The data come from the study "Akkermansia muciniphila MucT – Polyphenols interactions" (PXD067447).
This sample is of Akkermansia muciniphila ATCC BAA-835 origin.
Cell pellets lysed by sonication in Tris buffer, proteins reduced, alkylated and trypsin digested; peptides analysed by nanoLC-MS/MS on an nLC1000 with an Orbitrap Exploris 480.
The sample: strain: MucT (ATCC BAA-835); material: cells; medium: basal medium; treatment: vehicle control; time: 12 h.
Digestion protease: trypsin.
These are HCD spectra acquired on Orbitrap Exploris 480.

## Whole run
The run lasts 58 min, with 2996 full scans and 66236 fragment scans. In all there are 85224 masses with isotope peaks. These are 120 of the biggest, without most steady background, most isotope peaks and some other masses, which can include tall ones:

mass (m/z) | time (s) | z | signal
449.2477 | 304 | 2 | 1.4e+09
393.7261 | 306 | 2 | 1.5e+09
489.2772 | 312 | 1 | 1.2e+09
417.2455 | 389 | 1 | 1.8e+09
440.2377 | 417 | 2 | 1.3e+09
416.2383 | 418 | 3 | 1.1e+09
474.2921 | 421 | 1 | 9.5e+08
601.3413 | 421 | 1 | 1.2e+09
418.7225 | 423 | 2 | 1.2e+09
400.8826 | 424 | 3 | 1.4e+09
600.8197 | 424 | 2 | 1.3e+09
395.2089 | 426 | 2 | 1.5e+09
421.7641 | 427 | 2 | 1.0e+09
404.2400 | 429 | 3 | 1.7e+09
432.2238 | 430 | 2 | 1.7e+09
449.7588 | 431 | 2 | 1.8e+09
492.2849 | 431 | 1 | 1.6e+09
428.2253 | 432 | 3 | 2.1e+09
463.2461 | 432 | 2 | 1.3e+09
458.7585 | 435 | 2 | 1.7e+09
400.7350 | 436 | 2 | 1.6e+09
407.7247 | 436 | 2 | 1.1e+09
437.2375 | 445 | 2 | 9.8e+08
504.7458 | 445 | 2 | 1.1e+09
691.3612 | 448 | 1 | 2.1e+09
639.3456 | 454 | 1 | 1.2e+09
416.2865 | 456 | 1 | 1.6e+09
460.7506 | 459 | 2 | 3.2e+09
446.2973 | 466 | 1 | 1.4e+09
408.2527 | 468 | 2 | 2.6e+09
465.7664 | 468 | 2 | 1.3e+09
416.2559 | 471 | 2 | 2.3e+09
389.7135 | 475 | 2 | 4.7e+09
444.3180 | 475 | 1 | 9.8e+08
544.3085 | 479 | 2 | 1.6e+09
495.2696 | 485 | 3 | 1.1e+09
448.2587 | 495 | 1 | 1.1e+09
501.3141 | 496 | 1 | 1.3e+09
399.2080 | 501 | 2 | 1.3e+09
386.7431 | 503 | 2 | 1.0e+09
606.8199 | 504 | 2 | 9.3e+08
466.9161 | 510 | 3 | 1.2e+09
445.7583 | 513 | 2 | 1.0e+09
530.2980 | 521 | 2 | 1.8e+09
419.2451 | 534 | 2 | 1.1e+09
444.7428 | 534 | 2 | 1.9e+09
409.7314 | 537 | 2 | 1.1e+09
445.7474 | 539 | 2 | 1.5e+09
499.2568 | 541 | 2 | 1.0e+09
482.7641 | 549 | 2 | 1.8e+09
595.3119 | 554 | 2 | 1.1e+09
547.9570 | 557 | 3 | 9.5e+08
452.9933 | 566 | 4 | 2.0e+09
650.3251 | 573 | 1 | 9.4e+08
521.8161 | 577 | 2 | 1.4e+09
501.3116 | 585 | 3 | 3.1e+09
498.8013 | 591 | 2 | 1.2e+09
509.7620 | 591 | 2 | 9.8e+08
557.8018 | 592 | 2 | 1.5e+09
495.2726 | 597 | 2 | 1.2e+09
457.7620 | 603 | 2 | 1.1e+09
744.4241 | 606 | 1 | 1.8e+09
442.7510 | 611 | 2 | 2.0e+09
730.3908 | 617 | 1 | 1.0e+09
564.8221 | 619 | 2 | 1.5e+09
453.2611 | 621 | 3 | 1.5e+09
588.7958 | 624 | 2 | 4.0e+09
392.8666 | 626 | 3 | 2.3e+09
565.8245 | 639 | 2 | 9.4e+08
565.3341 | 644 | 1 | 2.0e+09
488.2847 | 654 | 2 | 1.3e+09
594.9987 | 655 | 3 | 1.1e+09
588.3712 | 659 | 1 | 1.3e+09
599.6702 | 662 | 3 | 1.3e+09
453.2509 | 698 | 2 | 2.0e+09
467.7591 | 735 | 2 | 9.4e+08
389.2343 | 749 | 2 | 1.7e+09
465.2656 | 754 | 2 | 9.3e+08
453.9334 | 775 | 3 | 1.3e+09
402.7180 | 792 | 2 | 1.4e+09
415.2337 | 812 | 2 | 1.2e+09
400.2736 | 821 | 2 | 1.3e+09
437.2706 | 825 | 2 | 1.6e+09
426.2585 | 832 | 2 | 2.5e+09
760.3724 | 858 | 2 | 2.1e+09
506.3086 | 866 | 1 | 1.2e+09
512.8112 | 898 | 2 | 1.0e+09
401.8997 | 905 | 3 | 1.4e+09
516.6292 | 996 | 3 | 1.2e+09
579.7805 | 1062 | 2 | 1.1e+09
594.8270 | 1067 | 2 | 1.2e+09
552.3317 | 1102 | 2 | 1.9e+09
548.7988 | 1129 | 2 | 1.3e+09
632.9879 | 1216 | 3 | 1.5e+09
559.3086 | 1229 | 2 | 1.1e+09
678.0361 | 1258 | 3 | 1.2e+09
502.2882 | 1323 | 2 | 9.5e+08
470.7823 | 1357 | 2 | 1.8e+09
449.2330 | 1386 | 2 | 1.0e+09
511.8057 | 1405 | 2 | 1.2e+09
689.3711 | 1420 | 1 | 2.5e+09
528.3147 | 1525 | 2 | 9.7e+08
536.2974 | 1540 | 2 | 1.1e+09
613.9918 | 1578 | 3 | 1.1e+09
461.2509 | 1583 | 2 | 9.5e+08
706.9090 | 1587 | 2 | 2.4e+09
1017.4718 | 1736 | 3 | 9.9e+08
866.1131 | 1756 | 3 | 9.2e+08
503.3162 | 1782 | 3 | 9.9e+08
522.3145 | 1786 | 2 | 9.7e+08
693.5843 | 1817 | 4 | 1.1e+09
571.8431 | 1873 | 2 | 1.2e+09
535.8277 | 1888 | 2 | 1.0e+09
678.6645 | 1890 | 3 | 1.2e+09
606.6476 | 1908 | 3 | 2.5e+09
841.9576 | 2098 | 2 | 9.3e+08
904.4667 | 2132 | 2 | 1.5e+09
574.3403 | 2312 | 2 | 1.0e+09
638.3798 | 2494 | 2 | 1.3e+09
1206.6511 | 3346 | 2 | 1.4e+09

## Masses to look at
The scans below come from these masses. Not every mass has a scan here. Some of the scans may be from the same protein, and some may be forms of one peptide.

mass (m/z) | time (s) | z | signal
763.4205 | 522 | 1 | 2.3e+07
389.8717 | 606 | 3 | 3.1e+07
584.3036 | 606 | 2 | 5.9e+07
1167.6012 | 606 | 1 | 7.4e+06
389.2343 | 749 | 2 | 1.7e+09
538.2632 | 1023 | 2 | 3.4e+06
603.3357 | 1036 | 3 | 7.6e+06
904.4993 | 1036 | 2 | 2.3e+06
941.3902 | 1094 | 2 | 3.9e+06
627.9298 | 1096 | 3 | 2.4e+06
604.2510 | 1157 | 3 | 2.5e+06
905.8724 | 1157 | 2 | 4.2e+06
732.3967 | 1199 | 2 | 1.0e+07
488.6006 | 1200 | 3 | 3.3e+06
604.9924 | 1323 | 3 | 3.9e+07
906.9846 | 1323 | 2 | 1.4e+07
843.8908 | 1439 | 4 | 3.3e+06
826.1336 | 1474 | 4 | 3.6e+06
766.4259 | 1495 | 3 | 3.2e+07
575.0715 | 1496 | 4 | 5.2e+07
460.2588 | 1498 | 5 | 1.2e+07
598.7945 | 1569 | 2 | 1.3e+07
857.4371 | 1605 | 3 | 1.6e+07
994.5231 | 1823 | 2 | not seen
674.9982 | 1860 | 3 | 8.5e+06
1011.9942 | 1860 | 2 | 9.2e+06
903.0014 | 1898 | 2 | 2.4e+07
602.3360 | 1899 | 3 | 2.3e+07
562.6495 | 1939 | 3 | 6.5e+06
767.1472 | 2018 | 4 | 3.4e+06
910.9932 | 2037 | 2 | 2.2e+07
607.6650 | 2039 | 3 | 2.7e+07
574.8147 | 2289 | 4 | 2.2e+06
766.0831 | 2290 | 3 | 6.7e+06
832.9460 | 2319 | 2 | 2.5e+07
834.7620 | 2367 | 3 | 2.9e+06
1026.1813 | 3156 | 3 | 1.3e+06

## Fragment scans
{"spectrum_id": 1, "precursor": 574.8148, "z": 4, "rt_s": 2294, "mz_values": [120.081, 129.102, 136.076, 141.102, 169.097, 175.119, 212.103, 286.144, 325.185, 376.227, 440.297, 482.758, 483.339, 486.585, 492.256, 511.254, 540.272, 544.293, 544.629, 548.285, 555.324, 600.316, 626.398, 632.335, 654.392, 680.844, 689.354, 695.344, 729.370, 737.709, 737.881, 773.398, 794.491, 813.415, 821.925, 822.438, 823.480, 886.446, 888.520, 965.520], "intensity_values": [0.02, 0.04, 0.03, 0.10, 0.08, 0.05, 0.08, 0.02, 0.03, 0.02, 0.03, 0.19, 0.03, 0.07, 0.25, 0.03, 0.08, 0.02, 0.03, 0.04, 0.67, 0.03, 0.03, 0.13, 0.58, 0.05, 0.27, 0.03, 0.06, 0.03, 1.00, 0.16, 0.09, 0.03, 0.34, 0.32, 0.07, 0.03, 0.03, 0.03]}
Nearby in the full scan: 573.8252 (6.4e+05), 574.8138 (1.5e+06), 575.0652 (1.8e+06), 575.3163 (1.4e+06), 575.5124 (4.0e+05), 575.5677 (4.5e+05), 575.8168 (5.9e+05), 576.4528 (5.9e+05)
Sequences that fit:
  RLGLDVPAPNLADWQRYVGR (99%)
Identified fragments: y12^2 at 737.881 | b5 at 555.324 | b6 at 654.392 | y14^2 at 821.925 | y11^2 at 689.354 | y12^3 at 492.256 | y7^2 at 482.758 | y13^2 at 773.398 | y10^2 at 632.335 | internal PA-CO at 141.102 | y8^2 at 540.272 | internal PN at 212.103 | internal PA at 169.097 | y12-NH3^2 at 729.370 | y11-NH3^2 at 680.844 | y1 at 175.119 | y14^3 at 548.285 | imm. Y at 136.076 | b4 at 440.297 | a6 at 626.398 | internal PNL at 325.185 | internal PNLAD at 511.254 | y14-NH3^2 at 813.415 | b7^2 at 376.227

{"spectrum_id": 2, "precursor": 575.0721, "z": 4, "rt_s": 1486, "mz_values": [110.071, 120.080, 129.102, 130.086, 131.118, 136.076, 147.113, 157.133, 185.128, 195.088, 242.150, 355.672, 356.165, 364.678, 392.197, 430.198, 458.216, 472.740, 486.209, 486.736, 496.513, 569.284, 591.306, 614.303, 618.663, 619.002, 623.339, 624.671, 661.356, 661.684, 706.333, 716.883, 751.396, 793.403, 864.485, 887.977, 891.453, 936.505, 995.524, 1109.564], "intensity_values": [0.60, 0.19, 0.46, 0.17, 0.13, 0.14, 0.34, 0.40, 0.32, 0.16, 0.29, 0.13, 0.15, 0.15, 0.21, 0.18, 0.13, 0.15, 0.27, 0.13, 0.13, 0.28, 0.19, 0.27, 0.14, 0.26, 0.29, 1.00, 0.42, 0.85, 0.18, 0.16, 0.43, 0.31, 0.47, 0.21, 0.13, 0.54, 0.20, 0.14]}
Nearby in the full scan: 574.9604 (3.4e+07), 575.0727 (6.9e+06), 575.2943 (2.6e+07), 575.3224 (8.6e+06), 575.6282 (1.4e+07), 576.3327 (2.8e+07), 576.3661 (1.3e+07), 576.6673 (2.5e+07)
Sequences that fit:
  ALIQPGTLAHKLYGKDSVTER (90%)
Identified fragments: y17^3 at 624.671 | imm. H at 110.071 | y17^2 at 936.505 | a2 at 157.133 | b2 at 185.128 | y16^2 at 887.977 | y5 at 591.306 | y6 at 706.333 | y12^2 at 716.883 | imm. Y at 136.076 | y8 at 891.453
Likely interfering peptide: HGAGYKNMLQSEFIK [z=3] - y1 at 147.113 | b2 at 195.088 | b5 at 486.209 | b6 at 614.303 | y5 at 623.339 | y6 at 751.396 | y7 at 864.485 | y8 at 995.524 | y9 at 1109.564

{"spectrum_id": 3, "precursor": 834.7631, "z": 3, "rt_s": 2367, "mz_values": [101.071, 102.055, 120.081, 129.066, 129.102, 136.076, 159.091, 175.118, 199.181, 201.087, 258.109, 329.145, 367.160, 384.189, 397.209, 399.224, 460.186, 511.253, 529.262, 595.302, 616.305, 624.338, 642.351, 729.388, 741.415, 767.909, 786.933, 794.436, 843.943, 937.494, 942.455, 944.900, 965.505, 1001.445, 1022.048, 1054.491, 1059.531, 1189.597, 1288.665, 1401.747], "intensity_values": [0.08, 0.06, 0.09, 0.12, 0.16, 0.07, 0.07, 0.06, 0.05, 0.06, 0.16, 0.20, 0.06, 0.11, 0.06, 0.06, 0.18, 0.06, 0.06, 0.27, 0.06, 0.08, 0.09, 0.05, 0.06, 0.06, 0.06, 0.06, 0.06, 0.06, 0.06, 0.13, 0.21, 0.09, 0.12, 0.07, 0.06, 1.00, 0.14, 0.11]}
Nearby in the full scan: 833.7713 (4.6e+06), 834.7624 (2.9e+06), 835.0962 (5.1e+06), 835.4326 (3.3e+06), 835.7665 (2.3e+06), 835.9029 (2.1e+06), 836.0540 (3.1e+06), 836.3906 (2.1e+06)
Sequences that fit:
  GAEAMIGSVDGILVPGGFGDRGIEGK (90%)
Identified fragments: y12 at 1189.597 | y12^2 at 595.302 | y20^2 at 965.505 | b4 at 329.145 | b5 at 460.186 | b3 at 258.109 | y1-H2O at 129.102 | y13 at 1288.665 | b2 at 129.066 | y21^2 at 1022.048 | y14 at 1401.747 | imm. F at 120.081 | y6-NH3 at 642.351 | a2 at 101.071 | y17^2 at 843.943 | internal DGIL at 399.224 | internal AE at 201.087 | imm. E at 102.055

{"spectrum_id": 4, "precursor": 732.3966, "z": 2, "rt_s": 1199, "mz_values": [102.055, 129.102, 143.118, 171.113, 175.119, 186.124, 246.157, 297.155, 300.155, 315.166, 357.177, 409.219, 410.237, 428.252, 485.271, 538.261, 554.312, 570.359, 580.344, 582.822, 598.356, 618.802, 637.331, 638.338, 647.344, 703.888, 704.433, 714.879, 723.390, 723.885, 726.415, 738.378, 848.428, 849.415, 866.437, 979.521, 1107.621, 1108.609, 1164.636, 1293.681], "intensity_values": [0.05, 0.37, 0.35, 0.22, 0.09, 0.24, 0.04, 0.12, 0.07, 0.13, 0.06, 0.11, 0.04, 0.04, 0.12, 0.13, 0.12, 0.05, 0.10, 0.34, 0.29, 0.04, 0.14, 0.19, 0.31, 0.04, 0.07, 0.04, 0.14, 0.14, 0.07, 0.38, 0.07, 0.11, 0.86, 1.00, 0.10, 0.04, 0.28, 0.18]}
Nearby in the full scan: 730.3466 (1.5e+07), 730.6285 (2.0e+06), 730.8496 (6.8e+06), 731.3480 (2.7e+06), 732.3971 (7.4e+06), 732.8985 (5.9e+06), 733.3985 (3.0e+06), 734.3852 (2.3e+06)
Sequences that fit:
  GIEGKIQTVEYAR (99%)
Identified fragments: y8 at 979.521 | y7 at 866.437 | y6 at 738.378 | a2 at 143.118 | y10^2 at 582.822 | y11^2 at 647.344 | b6 at 598.356 | y10 at 1164.636 | internal GK at 186.124 | b2 at 171.113 | y11-H2O^2 at 638.338 | y11 at 1293.681 | precursor-NH3^2 at 723.885 | y5 at 637.331 | precursor-H2O^2 at 723.390 | y4 at 538.261 | internal EGK at 315.166 | y9^2 at 554.312 | internal EGK-H2O at 297.155 | b5 at 485.271 | y3 at 409.219 | y7-NH3 at 849.415 | y9 at 1107.621 | b6-H2O at 580.344 | y1 at 175.119 | b3 at 300.155 | b7 at 726.415 | y7-H2O at 848.428 | b4 at 357.177 | a6 at 570.359 | imm. E at 102.055 | internal IEGK at 428.252 | y12^2 at 703.888 | y2 at 246.157

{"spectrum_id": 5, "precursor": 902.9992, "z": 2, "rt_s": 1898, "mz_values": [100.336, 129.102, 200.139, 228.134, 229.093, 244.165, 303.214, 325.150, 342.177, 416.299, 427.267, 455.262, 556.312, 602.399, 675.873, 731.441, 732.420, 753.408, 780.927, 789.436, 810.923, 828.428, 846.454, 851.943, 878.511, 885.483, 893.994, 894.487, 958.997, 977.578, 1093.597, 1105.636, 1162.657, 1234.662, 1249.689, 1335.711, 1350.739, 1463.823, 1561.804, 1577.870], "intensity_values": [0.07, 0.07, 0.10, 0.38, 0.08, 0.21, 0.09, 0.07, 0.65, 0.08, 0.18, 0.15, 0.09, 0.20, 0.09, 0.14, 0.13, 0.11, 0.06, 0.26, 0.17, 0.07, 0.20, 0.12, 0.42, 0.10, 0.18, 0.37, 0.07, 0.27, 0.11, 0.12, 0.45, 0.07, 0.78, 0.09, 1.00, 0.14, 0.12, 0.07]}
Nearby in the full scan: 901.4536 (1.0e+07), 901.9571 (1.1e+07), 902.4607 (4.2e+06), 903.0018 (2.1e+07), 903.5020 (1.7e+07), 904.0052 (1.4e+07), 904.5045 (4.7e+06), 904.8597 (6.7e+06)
Sequences that fit:
  LNNLTSGQVFESVLRK (99%)
Identified fragments: y12 at 1350.739 | y11 at 1249.689 | b3 at 342.177 | y10 at 1162.657 | y7 at 878.511 | b2 at 228.134 | precursor-NH3^2 at 894.487 | y8 at 977.578 | y14^2 at 789.436 | y15^2 at 846.454 | y5 at 602.399 | a4 at 427.267 | precursor-H2O^2 at 893.994 | b4 at 455.262 | y13 at 1463.823 | y6 at 731.441 | y13^2 at 732.420 | y9 at 1105.636 | a2 at 200.139 | y12^2 at 675.873 | y2 at 303.214 | b5 at 556.312 | internal NN at 229.093 | y3 at 416.299 | y1-H2O at 129.102 | b3-NH3 at 325.150 | y14 at 1577.870 | b8 at 828.428 | y14-NH3^2 at 780.927

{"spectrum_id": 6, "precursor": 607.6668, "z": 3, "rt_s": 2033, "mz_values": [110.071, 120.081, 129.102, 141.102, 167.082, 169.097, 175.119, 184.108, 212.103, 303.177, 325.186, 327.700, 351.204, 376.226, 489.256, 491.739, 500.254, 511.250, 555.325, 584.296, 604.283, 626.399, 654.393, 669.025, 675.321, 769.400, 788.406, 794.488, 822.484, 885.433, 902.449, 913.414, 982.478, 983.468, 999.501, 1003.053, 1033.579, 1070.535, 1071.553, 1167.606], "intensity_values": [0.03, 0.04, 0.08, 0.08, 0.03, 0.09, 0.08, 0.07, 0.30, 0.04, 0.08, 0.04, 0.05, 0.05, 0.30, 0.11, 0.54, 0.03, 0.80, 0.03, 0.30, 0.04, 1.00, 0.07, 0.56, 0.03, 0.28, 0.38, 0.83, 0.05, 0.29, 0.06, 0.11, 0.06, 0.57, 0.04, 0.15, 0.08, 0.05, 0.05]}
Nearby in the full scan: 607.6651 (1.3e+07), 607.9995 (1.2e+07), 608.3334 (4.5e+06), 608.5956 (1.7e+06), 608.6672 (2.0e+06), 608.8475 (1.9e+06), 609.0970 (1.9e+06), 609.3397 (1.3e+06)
Relative to scan 1, this peptide measures about 475.25 Da lighter. The peaks in common include scan 1's b5, b6, b7^2 and y1. Shifted by that mass, divided by the ion's charge: scan 1's y12^2 to 500.254 (y8^2 here), y14^2 to 584.296 (y10^2 here).
Sequences that fit:
  RLGLDVPAPNLADWQR (99%)
Identified fragments: b6 at 654.393 | b8 at 822.484 | b5 at 555.325 | y8 at 999.501 | y5 at 675.321 | y8^2 at 500.254 | a8 at 794.488 | y3 at 489.256 | internal PN at 212.103 | y4 at 604.283 | y7 at 902.449 | y6 at 788.406 | b10 at 1033.579 | y8-NH3^2 at 491.739 | y8-NH3 at 982.478 | internal PA at 169.097 | internal PNL at 325.186 | y1 at 175.119 | y9 at 1070.535 | internal PA-CO at 141.102 | internal PN-CO at 184.108 | b7^2 at 376.226 | y2 at 303.177 | a6 at 626.399 | b6^2 at 327.700 | internal PNLAD at 511.250 | y10^2 at 584.296

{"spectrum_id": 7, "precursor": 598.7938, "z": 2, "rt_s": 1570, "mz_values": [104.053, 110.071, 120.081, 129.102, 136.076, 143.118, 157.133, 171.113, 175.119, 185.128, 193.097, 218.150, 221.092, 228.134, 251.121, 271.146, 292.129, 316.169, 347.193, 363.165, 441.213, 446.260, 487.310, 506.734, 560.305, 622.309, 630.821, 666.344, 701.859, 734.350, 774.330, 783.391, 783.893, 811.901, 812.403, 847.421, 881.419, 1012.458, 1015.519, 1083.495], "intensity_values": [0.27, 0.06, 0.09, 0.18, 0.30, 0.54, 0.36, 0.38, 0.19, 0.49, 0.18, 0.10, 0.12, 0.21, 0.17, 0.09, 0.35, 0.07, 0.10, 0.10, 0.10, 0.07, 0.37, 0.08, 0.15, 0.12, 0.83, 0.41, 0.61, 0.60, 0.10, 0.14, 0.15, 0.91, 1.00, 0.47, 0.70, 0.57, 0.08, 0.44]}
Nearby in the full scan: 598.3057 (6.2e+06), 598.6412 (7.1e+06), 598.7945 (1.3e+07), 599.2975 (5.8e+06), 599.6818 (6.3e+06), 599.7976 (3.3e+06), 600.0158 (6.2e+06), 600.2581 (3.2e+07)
Sequences that fit:
  IAMFC(+71.04)NVEAK (90%)
Identified fragments: y7 at 881.419 | y6 at 734.350 | y8 at 1012.458 | b2 at 185.128 | y9 at 1083.495 | a2 at 157.133 | imm. M at 104.053 | y1-H2O at 129.102 | y5 at 560.305 | y2 at 218.150 | y7^2 at 441.213 | y3 at 347.193 | imm. F at 120.081 | y8^2 at 506.734 | b3 at 316.169 | y4 at 446.260

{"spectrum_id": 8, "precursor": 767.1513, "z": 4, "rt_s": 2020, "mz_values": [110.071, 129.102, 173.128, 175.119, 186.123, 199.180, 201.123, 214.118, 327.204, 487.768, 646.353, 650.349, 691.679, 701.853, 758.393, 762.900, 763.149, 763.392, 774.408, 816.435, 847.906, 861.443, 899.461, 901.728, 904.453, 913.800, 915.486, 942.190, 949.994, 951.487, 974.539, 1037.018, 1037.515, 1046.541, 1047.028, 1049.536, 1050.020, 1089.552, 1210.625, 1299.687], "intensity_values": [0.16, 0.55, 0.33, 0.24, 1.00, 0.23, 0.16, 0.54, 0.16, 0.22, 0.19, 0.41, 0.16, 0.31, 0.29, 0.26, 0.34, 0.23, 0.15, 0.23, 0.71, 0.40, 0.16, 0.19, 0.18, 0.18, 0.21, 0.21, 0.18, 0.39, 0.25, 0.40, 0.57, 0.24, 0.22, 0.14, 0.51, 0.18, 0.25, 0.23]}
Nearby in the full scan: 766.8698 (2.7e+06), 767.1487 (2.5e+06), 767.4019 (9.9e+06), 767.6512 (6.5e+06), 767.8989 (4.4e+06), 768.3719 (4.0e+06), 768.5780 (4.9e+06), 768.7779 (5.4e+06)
Sequences that fit:
  NVIAFRDVKNTIYECPLDLSQDKIDR (99%)
Identified fragments: a2 at 186.123 | y14^2 at 847.906 | b18-H2O^2 at 1037.515 | b2 at 214.118 | y11^2 at 650.349 | y7 at 861.443 | y24^3 at 951.487 | precursor-NH3^4 M+1 at 763.149 | internal LS-CO at 173.128 | y12^2 at 701.853 | precursor-NH3^4 at 762.900 | b21^2 at 1210.625 | y8 at 974.539 | y1 at 175.119 | b18^2 at 1046.541 | b7 at 816.435 | y11 at 1299.687 | y8^2 at 487.768 | y5 at 646.353 | y15^2 at 904.453 | y9 at 1089.552 | y23^3 at 913.800 | b3 at 327.204 | internal LS at 201.123 | y6 at 774.408

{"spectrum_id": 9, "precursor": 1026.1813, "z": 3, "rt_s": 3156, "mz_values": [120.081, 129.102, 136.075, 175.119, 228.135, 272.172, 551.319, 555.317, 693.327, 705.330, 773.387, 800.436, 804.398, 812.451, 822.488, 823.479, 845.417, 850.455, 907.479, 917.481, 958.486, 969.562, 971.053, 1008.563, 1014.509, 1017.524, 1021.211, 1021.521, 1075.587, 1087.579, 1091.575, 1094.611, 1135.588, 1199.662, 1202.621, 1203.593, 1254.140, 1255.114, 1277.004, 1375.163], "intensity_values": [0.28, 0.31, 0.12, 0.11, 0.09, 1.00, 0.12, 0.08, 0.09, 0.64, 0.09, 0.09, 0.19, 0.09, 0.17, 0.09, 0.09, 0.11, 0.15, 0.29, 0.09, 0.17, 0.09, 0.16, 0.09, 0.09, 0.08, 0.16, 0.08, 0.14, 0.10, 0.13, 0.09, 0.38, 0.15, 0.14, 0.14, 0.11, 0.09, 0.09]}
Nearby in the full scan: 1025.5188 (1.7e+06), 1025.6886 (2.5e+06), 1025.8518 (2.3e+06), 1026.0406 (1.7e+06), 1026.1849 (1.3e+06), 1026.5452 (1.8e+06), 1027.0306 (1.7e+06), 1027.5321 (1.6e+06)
Sequences that fit:
  IDAEEIEEKGAEAMIGSVDGILVPGGFGDR as its M+2 isotope (60%)
Identified fragments: y7 at 705.330 | y9 at 917.481 | imm. F at 120.081 | y8 at 804.398 | y12 at 1202.621 | y11 at 1087.579 | y1 at 175.119 | b13^2 at 693.327

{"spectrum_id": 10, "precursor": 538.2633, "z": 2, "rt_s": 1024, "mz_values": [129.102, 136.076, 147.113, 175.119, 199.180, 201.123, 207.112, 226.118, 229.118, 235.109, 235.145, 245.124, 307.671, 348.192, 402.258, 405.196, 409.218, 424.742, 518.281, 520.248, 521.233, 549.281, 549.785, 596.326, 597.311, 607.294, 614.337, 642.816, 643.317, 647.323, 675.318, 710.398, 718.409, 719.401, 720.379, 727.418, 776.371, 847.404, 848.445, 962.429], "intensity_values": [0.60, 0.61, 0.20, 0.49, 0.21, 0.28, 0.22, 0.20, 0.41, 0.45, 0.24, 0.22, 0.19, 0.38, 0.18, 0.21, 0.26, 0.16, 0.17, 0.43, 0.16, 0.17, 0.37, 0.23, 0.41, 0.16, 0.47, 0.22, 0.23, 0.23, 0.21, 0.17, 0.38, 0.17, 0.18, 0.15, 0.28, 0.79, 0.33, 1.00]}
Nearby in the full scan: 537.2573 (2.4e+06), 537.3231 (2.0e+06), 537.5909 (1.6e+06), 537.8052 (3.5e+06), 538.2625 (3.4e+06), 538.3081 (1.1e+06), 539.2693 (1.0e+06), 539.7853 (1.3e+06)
Sequences that fit:
  IDAEEIEEK (99%)
Identified fragments: y8 at 962.429 | y7 at 847.404 | y1-H2O at 129.102 | b2 at 229.118 | y6 at 776.371 | a2 at 201.123 | y5 at 647.323 | y3 at 405.196 | y1 at 147.113 | y4 at 518.281
Likely interfering peptide: YAIIPDRAR [z=2] - y1 at 175.119 | b2 at 235.109 | b3 at 348.192 | y3 at 402.258 | y5 at 614.337 | y6 at 727.418

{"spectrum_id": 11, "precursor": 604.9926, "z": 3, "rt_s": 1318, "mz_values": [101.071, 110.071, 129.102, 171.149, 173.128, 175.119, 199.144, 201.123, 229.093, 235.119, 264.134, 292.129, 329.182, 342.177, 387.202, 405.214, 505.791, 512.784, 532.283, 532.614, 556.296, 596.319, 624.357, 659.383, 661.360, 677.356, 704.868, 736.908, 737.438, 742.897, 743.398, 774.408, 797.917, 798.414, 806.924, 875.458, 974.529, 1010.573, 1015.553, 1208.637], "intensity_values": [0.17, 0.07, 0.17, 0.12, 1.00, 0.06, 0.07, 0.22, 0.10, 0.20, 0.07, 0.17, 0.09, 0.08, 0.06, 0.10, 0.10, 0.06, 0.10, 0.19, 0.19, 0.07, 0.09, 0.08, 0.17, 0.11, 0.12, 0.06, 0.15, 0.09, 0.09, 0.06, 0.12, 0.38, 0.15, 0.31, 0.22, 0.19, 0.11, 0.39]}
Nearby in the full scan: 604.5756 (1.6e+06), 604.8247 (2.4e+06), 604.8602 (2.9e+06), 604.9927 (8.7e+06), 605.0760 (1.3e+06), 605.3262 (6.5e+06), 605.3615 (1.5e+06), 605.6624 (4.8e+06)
Sequences that fit:
  TVQYIPHVTDEIKNR (99%)
Identified fragments: a2 at 173.128 | y10 at 1208.637 | y13-NH3^2 at 798.414 | y7 at 875.458 | b2 at 201.123 | y8 at 974.529 | internal PH at 235.119 | y9^2 at 556.296 | internal QY at 292.129 | imm. Q at 101.071 | y11^2 at 661.360 | y13^2 at 806.924 | y13-H2O^2 at 797.917 | internal QYI at 405.214 | y12^2 M+1 at 743.398 | y12^2 at 742.897 | b3 at 329.182 | y5 at 659.383 | internal QY-CO at 264.134 | imm. H at 110.071 | y6 at 774.408 | y1 at 175.119

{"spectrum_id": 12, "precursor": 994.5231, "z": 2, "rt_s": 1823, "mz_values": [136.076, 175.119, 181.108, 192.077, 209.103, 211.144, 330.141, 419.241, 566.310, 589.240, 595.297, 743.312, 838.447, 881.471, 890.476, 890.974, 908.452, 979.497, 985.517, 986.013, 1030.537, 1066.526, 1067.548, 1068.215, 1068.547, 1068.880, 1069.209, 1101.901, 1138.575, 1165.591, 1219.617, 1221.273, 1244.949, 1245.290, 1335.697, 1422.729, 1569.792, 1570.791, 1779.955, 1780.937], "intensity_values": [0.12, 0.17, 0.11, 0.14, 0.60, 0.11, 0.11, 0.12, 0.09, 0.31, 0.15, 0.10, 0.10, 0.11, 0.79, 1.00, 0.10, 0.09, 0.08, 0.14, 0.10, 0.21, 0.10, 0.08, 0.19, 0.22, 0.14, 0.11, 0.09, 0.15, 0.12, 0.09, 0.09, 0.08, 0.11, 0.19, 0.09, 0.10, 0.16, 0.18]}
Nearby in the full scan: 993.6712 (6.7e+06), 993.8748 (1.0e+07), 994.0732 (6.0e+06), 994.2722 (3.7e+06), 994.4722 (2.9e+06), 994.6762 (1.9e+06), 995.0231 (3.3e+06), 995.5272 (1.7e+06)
Sequences that fit:
  AHPLFSGLVSAALEHKSHS (99%)
Identified fragments: y17^2 M+1 at 890.974 | y17^2 at 890.476 | b2 at 209.103 | y10 at 1066.526 | y14 at 1422.729 | y17 at 1779.955 | y5 at 595.297 | y11 at 1165.591 | precursor-NH3^2 at 986.013 | b4 at 419.241 | y17-H2O^2 at 881.471 | y3 at 330.141 | y13 at 1335.697 | internal PL at 211.144 | a2 at 181.108 | y8 at 908.452 | y15 M+1 at 1570.791 | y15 at 1569.792 | b5 at 566.310 | y9 at 979.497 | precursor-H2O^2 at 985.517

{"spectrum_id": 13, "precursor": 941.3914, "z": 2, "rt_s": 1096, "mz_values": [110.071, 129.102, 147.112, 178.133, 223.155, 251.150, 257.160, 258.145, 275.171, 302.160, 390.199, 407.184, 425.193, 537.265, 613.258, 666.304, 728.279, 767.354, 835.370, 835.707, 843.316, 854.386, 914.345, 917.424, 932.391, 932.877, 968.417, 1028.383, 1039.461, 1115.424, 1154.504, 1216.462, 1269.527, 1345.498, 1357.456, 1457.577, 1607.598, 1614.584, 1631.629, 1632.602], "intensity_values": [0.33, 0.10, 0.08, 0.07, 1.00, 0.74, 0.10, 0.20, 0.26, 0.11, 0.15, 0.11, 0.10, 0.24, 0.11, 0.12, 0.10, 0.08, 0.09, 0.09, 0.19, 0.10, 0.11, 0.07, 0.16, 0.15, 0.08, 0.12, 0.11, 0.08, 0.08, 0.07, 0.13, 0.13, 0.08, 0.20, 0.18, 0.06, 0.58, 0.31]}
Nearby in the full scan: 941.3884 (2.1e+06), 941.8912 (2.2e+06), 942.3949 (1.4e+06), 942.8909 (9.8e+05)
Sequences that fit:
  HIC(+71.04)GMDDANSTEFDQK (90%)
Identified fragments: a2 at 223.155 | b2 at 251.150 | y14 at 1631.629 | imm. H at 110.071 | y2 at 275.171 | y4 at 537.265 | y13 at 1457.577 | y2-NH3 at 258.145 | b7 at 843.316 | b14 at 1607.598 | precursor-H2O^2 at 932.391 | precursor-NH3^2 at 932.877 | y3 at 390.199 | b12 at 1345.498 | y11 at 1269.527 | b9 at 1028.383 | y5 at 666.304 | b3-H2O at 407.184 | y9 at 1039.461 | b5 at 613.258 | b8 at 914.345 | b3 at 425.193 | y7 at 854.386 | y1-H2O at 129.102 | b6 at 728.279 | y2-H2O at 257.160 | y6 at 767.354 | b10 at 1115.424 | y1 at 147.112 | y8 at 968.417 | y10 at 1154.504 | b11 at 1216.462 | y14-NH3 at 1614.584

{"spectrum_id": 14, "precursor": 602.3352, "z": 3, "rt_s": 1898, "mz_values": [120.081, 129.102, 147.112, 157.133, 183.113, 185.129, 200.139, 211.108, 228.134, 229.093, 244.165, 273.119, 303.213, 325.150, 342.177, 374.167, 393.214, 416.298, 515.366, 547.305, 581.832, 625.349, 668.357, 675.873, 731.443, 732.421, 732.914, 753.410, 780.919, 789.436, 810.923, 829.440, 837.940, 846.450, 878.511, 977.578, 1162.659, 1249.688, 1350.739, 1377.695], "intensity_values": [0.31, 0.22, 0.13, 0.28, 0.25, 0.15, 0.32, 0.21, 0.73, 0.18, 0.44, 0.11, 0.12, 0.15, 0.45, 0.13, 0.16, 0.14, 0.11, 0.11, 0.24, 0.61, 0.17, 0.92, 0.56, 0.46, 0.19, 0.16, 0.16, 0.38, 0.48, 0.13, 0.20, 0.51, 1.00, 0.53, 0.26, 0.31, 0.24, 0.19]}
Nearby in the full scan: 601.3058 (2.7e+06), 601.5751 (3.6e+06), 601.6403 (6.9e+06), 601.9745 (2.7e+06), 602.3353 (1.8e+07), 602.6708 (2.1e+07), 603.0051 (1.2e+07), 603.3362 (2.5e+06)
The same neutral mass as scan 5, in a different charge state and at about the same time. Recurring here: scan 5's y8, y10, y11, y12, y12^2, y13^2, y14^2 and y15^2.
Sequences that fit:
  LNNLTSGQVFESVLRK (99%)
Identified fragments: y7 at 878.511 | y12^2 at 675.873 | b2 at 228.134 | y11^2 at 625.349 | y6 at 731.443 | y8 at 977.578 | y15^2 at 846.450 | y13^2 at 732.421 | b3 at 342.177 | y14^2 at 789.436 | a2 at 200.139 | imm. F at 120.081 | y11 at 1249.688 | y10 at 1162.659 | y10^2 at 581.832 | y12 at 1350.739 | y1-H2O at 129.102 | b2-NH3 at 211.108 | y15-NH3^2 at 837.940 | internal NN at 229.093 | y14-NH3^2 at 780.919 | b3-NH3 at 325.150 | y3 at 416.298 | internal TSGQ at 374.167 | y1 at 147.112 | y2 at 303.213 | internal SGQ at 273.119 | y4 at 515.366

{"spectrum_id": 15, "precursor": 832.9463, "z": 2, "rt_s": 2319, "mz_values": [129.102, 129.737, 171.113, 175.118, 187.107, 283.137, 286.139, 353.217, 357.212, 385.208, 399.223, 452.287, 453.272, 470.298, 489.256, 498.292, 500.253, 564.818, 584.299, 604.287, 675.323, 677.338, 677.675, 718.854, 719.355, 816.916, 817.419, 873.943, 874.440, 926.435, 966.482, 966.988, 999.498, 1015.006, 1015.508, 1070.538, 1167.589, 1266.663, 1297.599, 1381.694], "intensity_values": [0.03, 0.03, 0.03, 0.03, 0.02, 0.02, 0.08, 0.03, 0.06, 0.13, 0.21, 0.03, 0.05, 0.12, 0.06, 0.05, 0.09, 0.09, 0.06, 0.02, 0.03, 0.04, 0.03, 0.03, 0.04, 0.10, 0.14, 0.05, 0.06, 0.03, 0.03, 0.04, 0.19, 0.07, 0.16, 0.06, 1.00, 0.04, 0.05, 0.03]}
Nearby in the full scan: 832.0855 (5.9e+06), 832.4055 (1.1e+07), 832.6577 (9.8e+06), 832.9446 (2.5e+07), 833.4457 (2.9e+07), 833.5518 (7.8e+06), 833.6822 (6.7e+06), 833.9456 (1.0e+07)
Compared with scan 6, the neutral mass is about 156.10 Da lighter. Shared peaks include that scan's y1, y3, y4, y5, y8, y8^2, y9 and y10^2. Shifted by that mass: that scan's b5 to 399.223 (b4 here), b6 to 498.292 (b5 here).
Sequences that fit:
  LGLDVPAPNLADWQR (99%)
Identified fragments: y10 at 1167.589 | b4 at 399.223 | y8 at 999.498 | internal GLDV at 385.208 | a5 at 470.298 | y8^2 at 500.253 | internal GLD at 286.139 | y3 at 489.256 | y9 at 1070.538 | y10^2 at 584.299 | b5 at 498.292 | y11 at 1266.663 | y5 at 675.323 | y12 at 1381.694 | y1 at 175.118 | b2 at 171.113 | y4 at 604.287 | internal APN at 283.137

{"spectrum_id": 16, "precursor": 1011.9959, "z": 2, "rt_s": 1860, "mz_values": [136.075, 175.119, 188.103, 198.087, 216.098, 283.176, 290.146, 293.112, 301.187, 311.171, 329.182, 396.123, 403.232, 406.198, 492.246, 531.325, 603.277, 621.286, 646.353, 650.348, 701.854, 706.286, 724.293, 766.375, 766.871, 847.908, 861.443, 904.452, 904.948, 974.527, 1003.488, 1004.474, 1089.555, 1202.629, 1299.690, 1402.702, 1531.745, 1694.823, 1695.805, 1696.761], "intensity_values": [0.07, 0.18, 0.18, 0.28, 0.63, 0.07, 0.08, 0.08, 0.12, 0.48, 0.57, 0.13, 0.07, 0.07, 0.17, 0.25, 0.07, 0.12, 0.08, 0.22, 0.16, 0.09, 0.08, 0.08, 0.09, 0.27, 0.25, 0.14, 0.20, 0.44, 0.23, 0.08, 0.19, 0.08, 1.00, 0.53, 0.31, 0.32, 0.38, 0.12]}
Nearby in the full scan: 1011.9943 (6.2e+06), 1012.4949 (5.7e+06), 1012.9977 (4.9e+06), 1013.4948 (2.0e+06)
Against scan 8, this peptide measures about 1042.60 Da lighter. Shared peaks include that scan's y7, y8, y9, y11, y11^2, y12^2, y14^2 and y15^2.
Sequences that fit:
  NTIYECPLDLSQDKIDR (99%)
Identified fragments: y11 at 1299.690 | b2 at 216.098 | b3 at 329.182 | y12 at 1402.702 | b3-H2O at 311.171 | y8 at 974.527 | y13 at 1531.745 | b2-H2O at 198.087 | y14^2 at 847.908 | y7 at 861.443 | y4 at 531.325 | precursor-NH3^2 at 1003.488 | y11^2 at 650.348 | y15^2 M+1 at 904.948 | y9 at 1089.555 | a2 at 188.103 | y1 at 175.119 | b4 at 492.246 | y12^2 at 701.854 | y15^2 at 904.452 | internal YEC at 396.123 | a3 at 301.187 | b5 at 621.286 | b6-H2O at 706.286 | y13^2 M+1 at 766.871 | y5 at 646.353 | y13^2 at 766.375 | b6 at 724.293 | y10 at 1202.629 | internal YE at 293.112 | y2 at 290.146 | y3 at 403.232 | internal IYE at 406.198 | imm. Y at 136.075 | b5-H2O at 603.277

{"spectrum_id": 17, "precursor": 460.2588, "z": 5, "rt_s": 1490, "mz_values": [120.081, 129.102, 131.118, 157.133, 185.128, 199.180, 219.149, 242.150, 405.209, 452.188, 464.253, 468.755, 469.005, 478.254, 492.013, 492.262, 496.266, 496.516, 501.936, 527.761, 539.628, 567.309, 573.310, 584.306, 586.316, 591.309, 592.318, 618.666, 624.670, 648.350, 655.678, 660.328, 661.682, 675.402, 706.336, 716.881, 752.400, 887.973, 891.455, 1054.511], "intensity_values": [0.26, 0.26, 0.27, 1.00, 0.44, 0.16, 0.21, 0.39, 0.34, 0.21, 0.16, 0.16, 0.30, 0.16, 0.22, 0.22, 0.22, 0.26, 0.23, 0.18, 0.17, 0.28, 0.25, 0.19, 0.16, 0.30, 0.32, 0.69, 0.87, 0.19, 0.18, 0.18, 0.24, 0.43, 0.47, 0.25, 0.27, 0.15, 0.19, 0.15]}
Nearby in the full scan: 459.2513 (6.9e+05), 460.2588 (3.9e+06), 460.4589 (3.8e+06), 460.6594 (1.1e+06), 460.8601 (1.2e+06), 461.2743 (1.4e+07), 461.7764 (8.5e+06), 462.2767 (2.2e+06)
Same neutral mass as scan 2, at another charge and at about the same time. The peaks in common include scan 2's b2, y5, y6, y8, y12^2, y16^2 and y17^3.
Sequences that fit:
  ALIQPGTLAHKLYGKDSVTER (99%)
Identified fragments: a2 at 157.133 | y17^3 at 624.670 | y6 at 706.336 | b2 at 185.128 | internal IQ at 242.150 | y3 at 405.209 | y16^3 at 592.318 | y5 at 591.309 | y13^2 at 752.400 | y15^3 at 573.310 | y12^2 at 716.881 | y13^3 at 501.936 | y11^2 at 648.350 | y10^2 at 584.306 | y8 at 891.455 | y9^2 at 527.761 | y14^3 at 539.628 | y12^3 at 478.254 | y9 at 1054.511 | y16^2 at 887.973

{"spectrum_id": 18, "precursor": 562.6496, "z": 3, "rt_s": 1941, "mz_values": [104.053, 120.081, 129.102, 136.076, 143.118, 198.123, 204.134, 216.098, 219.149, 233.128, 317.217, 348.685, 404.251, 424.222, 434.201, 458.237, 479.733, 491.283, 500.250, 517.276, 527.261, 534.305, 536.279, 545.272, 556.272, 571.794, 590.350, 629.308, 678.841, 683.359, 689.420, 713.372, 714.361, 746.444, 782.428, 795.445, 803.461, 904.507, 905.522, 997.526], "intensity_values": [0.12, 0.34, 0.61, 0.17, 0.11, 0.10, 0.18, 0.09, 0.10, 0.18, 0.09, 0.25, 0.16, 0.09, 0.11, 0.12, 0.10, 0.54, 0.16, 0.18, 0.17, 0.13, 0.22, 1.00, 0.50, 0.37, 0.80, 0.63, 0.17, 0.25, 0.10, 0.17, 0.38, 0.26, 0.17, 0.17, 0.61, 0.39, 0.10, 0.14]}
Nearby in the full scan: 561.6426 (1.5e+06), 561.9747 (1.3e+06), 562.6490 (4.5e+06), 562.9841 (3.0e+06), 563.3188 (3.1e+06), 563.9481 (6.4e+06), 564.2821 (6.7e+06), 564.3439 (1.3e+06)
Sequences that fit:
  MKYIFVTGGVVSSLGK (99%)
Identified fragments: y6 at 590.350 | y9 at 803.461 | y1-H2O at 129.102 | y5 at 491.283 | y10 at 904.507 | imm. F at 120.081 | y8 at 746.444 | b5 at 683.359 | y2 at 204.134 | imm. Y at 136.076 | b6 at 782.428 | y4 at 404.251 | b9 at 997.526 | imm. M at 104.053 | y7 at 689.420 | internal YIF at 424.222 | y3 at 317.217 | internal TGG at 216.098

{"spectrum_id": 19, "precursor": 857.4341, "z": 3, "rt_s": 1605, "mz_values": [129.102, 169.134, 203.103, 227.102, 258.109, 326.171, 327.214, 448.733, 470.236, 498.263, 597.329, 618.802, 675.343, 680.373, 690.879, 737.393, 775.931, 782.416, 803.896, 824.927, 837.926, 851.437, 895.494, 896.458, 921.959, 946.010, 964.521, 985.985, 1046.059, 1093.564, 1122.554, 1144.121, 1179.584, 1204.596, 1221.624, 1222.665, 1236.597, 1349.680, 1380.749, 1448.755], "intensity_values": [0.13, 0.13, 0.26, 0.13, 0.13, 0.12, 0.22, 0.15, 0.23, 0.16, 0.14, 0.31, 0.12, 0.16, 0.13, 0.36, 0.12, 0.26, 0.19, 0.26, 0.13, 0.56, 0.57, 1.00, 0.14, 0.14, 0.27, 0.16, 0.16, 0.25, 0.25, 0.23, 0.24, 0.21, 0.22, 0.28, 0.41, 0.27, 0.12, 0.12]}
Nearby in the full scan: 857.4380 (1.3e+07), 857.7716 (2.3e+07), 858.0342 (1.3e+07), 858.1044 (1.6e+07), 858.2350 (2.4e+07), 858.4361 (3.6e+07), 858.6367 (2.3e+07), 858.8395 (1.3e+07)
Sequences that fit: no peptide assigned

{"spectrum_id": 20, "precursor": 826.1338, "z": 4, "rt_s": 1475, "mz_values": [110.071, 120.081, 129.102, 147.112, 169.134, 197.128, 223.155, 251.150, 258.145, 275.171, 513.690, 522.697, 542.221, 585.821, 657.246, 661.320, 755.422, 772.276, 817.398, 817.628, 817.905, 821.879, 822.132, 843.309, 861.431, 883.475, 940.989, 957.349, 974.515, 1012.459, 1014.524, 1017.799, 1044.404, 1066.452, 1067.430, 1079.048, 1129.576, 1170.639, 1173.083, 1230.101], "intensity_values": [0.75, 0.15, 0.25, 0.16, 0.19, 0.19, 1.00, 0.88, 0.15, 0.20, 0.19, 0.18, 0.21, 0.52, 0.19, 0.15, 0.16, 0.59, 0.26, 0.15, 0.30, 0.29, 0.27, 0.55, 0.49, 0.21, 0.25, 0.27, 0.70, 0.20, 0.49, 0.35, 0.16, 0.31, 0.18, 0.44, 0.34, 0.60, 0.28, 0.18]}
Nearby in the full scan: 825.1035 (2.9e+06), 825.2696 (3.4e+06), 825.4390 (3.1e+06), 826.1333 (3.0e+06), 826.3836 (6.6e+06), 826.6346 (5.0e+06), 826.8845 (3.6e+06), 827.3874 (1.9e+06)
Against scan 13, this peptide measures about 1419.74 Da heavier. Shared peaks include scan 13's b2, y1 and y2.
Sequences that fit:
  HICGMDDANSTEFDQKTTHPVISLQEEQK (99%)
Identified fragments: a2 at 223.155 | b2 at 251.150 | imm. H at 110.071 | y8 at 974.515 | y10 at 1170.639 | b7 at 772.276 | b8 at 843.309 | y10^2 at 585.821 | y17^2 at 1014.524 | y7 at 861.431 | y18^2 at 1079.048 | y27^3 at 1017.799 | y19^2 at 1129.576 | b19^2 at 1066.452 | precursor-NH3^4 at 821.879 | y20^2 at 1173.083 | precursor-NH3^4 M+1 at 822.132 | b9 at 957.349 | y1-H2O at 129.102 | y16^2 at 940.989 | b5 at 542.221 | y15^2 at 883.475 | y2 at 275.171 | b10-H2O^2 at 513.690 | internal PV-CO at 169.134 | internal PV at 197.128 | b6 at 657.246 | b10^2 at 522.697 | y21^2 at 1230.101 | y1 at 147.112 | y5 at 661.320 | imm. F at 120.081 | y2-NH3 at 258.145

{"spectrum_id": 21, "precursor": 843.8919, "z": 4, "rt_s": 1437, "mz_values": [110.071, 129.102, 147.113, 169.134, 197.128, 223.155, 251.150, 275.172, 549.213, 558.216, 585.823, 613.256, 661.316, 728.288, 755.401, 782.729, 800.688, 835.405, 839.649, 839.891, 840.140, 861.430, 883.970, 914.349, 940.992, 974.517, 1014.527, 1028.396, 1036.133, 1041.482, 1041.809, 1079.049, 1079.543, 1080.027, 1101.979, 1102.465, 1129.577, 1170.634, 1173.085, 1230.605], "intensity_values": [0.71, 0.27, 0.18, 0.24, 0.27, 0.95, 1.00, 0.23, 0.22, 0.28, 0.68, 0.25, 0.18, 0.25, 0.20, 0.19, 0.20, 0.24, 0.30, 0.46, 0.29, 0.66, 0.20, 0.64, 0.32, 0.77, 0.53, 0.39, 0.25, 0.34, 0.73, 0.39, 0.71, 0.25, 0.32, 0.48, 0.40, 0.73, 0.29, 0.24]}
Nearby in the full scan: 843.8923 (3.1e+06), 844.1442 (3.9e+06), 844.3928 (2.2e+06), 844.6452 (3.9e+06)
Compared with scan 20, the neutral mass is about 71.03 Da heavier. The peaks in common include that scan's y8, y10, y10^2, y16^2, y17^2, y18^2, y19^2 and y20^2. Moved by the same mass, divided by the ion's charge: scan 20's b5 to 613.256, b6 to 728.288, b8 to 914.349, b9 to 1028.396, b10^2 to 558.216.
Sequences that fit:
  HIC(+71.04)GMDDANSTEFDQKTTHPVISLQEEQK (70%)
Identified fragments: b2 at 251.150 | a2 at 223.155 | y8 at 974.517 | y10 at 1170.634 | y27^3 M+1 at 1041.809 | y18^2 M+1 at 1079.543 | imm. H at 110.071 | y10^2 at 585.823 | y7 at 861.430 | b8 at 914.349 | y17^2 at 1014.527 | y19^2 at 1129.577 | y18^2 at 1079.049 | b9 at 1028.396 | y27^3 at 1041.482 | y16^2 at 940.992 | y20^2 at 1173.085 | b10^2 at 558.216 | y1-H2O at 129.102 | internal PV at 197.128 | b5 at 613.256 | b6 at 728.288 | internal PV-CO at 169.134 | y2 at 275.172 | b10-H2O^2 at 549.213 | y13^2 at 755.401 | y1 at 147.113 | y5 at 661.316

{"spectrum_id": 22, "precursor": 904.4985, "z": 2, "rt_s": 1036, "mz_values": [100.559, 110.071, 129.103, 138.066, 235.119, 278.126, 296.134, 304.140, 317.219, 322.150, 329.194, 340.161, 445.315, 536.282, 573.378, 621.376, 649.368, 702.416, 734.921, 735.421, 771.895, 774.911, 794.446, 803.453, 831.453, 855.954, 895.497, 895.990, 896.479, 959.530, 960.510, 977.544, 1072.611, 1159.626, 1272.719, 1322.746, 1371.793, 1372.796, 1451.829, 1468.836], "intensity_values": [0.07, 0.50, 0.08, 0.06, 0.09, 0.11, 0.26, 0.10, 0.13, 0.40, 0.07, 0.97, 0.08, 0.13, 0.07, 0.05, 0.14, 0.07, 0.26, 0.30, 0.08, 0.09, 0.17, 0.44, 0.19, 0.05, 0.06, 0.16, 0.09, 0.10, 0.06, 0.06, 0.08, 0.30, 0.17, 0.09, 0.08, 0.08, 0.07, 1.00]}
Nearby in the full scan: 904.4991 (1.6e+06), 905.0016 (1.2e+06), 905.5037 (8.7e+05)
Sequences that fit:
  TTHPVISLQEEQKGIK (99%)
Identified fragments: y13 at 1468.836 | b3 at 340.161 | imm. H at 110.071 | y14^2 at 803.453 | b3-H2O at 322.150 | y10 at 1159.626 | y13^2 M+1 at 735.421 | y13^2 at 734.921 | y7 at 831.453 | y11 at 1272.719 | y14-H2O^2 at 794.446 | precursor-NH3^2 at 895.990 | b6 at 649.368 | y3 at 317.219 | b5 at 536.282 | y8 at 959.530 | b14^2 at 774.911 | internal HP at 235.119 | y1-H2O at 129.103 | y12 M+1 at 1372.796 | y9 at 1072.611 | y12 at 1371.793 | y4 at 445.315 | y13-NH3 at 1451.829 | y6 at 702.416 | y5 at 573.378 | precursor-H2O^2 at 895.497 | b9 at 977.544 | b9-NH3 at 960.510 | a6 at 621.376

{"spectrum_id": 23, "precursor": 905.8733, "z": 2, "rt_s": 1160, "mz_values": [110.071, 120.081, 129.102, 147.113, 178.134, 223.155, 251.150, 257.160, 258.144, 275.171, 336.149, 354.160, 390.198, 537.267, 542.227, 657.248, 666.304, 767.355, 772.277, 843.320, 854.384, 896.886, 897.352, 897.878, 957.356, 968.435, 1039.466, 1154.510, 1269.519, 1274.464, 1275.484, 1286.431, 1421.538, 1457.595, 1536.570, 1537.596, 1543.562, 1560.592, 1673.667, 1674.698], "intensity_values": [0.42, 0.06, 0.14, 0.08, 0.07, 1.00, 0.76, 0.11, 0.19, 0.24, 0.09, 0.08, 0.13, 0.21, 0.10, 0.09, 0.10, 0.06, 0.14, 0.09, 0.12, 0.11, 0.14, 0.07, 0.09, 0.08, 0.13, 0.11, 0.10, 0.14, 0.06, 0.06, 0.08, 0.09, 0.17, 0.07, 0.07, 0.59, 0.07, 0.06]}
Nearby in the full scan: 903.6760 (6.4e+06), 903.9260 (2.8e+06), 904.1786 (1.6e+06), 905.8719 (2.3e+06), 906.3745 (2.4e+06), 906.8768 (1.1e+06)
Relative to scan 13, this peptide measures about 71.04 Da lighter. Shared peaks include that scan's y5, y6, y7, y8, y9, y10, y11 and y13. Shifted by that mass: that scan's b3 to 354.160, b5 to 542.227, b6 to 657.248, b7 to 772.277, b8 to 843.320.
Sequences that fit:
  HICGMDDANSTEFDQK (99%)
Identified fragments: a2 at 223.155 | b2 at 251.150 | y14 at 1560.592 | imm. H at 110.071 | y2 at 275.171 | y4 at 537.267 | y2-NH3 at 258.144 | b14 at 1536.570 | y1-H2O at 129.102 | b12 at 1274.464 | b7 at 772.277 | precursor-NH3^2 at 897.352 | y3 at 390.198 | y9 at 1039.466 | y7 at 854.384 | y10 at 1154.510 | y2-H2O at 257.160 | b5 at 542.227 | y5 at 666.304 | y11 at 1269.519 | b6 at 657.248 | b8 at 843.320 | b9 at 957.356 | b3-H2O at 336.149 | y13 at 1457.595 | b3 at 354.160 | y8 at 968.435 | b13 at 1421.538 | y1 at 147.113 | y15 at 1673.667 | y14-NH3 at 1543.562 | y6 at 767.355 | imm. F at 120.081

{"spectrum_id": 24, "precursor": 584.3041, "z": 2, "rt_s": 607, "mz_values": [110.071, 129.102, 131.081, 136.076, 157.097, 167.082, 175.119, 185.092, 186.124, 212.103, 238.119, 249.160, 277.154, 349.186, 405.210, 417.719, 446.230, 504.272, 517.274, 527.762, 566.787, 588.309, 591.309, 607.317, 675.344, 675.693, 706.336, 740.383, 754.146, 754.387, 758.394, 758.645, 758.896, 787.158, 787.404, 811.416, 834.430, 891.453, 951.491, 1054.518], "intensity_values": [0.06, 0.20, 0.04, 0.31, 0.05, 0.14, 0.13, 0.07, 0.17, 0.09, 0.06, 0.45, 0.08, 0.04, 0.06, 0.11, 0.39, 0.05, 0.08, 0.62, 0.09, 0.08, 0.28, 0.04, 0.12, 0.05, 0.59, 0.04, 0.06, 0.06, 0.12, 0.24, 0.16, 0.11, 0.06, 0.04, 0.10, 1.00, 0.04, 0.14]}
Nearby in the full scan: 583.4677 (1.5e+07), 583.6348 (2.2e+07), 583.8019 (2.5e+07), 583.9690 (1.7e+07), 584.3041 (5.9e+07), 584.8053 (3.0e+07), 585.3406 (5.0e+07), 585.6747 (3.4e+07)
Relative to scan 17, this peptide measures about 1129.66 Da lighter. Shared peaks include scan 17's y3, y5, y6, y8, y9 and y9^2.
Sequences that fit:
  LYGKDSVTER (99%)
Identified fragments: y8 at 891.453 | y9^2 at 527.762 | y6 at 706.336 | a2 at 249.160 | y8^2 at 446.230 | imm. Y at 136.076 | y5 at 591.309 | internal GK at 186.124 | y9 at 1054.518 | y1 at 175.119 | y7^2 at 417.719 | y7 at 834.430 | b2 at 277.154 | y3 at 405.210 | y4 at 504.272 | internal YGK at 349.186

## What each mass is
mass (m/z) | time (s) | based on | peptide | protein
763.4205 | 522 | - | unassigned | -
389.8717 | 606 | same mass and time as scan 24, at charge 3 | LYGKDSVTER | pyrG
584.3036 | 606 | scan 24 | LYGKDSVTER | pyrG
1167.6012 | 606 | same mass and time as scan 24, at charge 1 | LYGKDSVTER | pyrG
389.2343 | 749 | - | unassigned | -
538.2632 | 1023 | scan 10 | IDAEEIEEK | pyrG
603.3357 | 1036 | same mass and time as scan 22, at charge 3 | TTHPVISLQEEQKGIK | pyrG
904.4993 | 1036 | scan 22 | TTHPVISLQEEQKGIK | pyrG
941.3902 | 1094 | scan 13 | HIC(+71.04)GMDDANSTEFDQK | pyrG
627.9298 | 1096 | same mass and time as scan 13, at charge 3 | HIC(+71.04)GMDDANSTEFDQK | pyrG
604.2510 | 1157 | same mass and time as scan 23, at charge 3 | HICGMDDANSTEFDQK | pyrG
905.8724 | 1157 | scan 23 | HICGMDDANSTEFDQK | pyrG
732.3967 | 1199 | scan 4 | GIEGKIQTVEYAR | pyrG
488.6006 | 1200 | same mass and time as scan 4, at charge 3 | GIEGKIQTVEYAR | pyrG
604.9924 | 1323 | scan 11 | TVQYIPHVTDEIKNR | pyrG
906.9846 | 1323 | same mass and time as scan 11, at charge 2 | TVQYIPHVTDEIKNR | pyrG
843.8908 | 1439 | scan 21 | HIC(+71.04)GMDDANSTEFDQKTTHPVISLQEEQK (uncertain) | pyrG, if the peptide is right
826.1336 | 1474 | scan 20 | HICGMDDANSTEFDQKTTHPVISLQEEQK | pyrG
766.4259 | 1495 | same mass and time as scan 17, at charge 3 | ALIQPGTLAHKLYGKDSVTER | pyrG
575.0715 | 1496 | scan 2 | ALIQPGTLAHKLYGKDSVTER | pyrG
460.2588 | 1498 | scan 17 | ALIQPGTLAHKLYGKDSVTER | pyrG
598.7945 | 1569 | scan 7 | IAMFC(+71.04)NVEAK | pyrG
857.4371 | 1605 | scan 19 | unassigned | -
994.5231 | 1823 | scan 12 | AHPLFSGLVSAALEHKSHS | pyrG
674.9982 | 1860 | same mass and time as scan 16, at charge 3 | NTIYECPLDLSQDKIDR | pyrG
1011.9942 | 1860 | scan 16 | NTIYECPLDLSQDKIDR | pyrG
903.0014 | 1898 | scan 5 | LNNLTSGQVFESVLRK | pyrG
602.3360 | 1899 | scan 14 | LNNLTSGQVFESVLRK | pyrG
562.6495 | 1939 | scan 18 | MKYIFVTGGVVSSLGK | pyrG
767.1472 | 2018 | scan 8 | NVIAFRDVKNTIYECPLDLSQDKIDR | pyrG
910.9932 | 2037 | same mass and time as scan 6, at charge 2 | RLGLDVPAPNLADWQR | pyrG
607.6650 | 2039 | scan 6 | RLGLDVPAPNLADWQR | pyrG
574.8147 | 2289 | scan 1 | RLGLDVPAPNLADWQRYVGR | pyrG
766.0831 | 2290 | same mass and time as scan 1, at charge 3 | RLGLDVPAPNLADWQRYVGR | pyrG
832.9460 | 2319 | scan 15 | LGLDVPAPNLADWQR | pyrG
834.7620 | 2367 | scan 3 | GAEAMIGSVDGILVPGGFGDRGIEGK | pyrG
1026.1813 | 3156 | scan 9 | IDAEEIEEKGAEAMIGSVDGILVPGGFGDR as its M+2 isotope (uncertain) | pyrG, if the peptide is right

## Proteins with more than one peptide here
- Scans 1, 2, 3, 4, 5, 6, 7, 8, 10, 11, 12, 13, 14, 15, 16, 17, 18, 20, 22, 23 and 24: 18 peptides of CTP synthase (pyrG, B2ULX0). These scans cover residues 1-16, 85-100, 110-124, 224-259, 264-283, 329-371, 394-425, 438-458 and 517-535 of its 535 residues. Scans 9 and 21 may belong here too.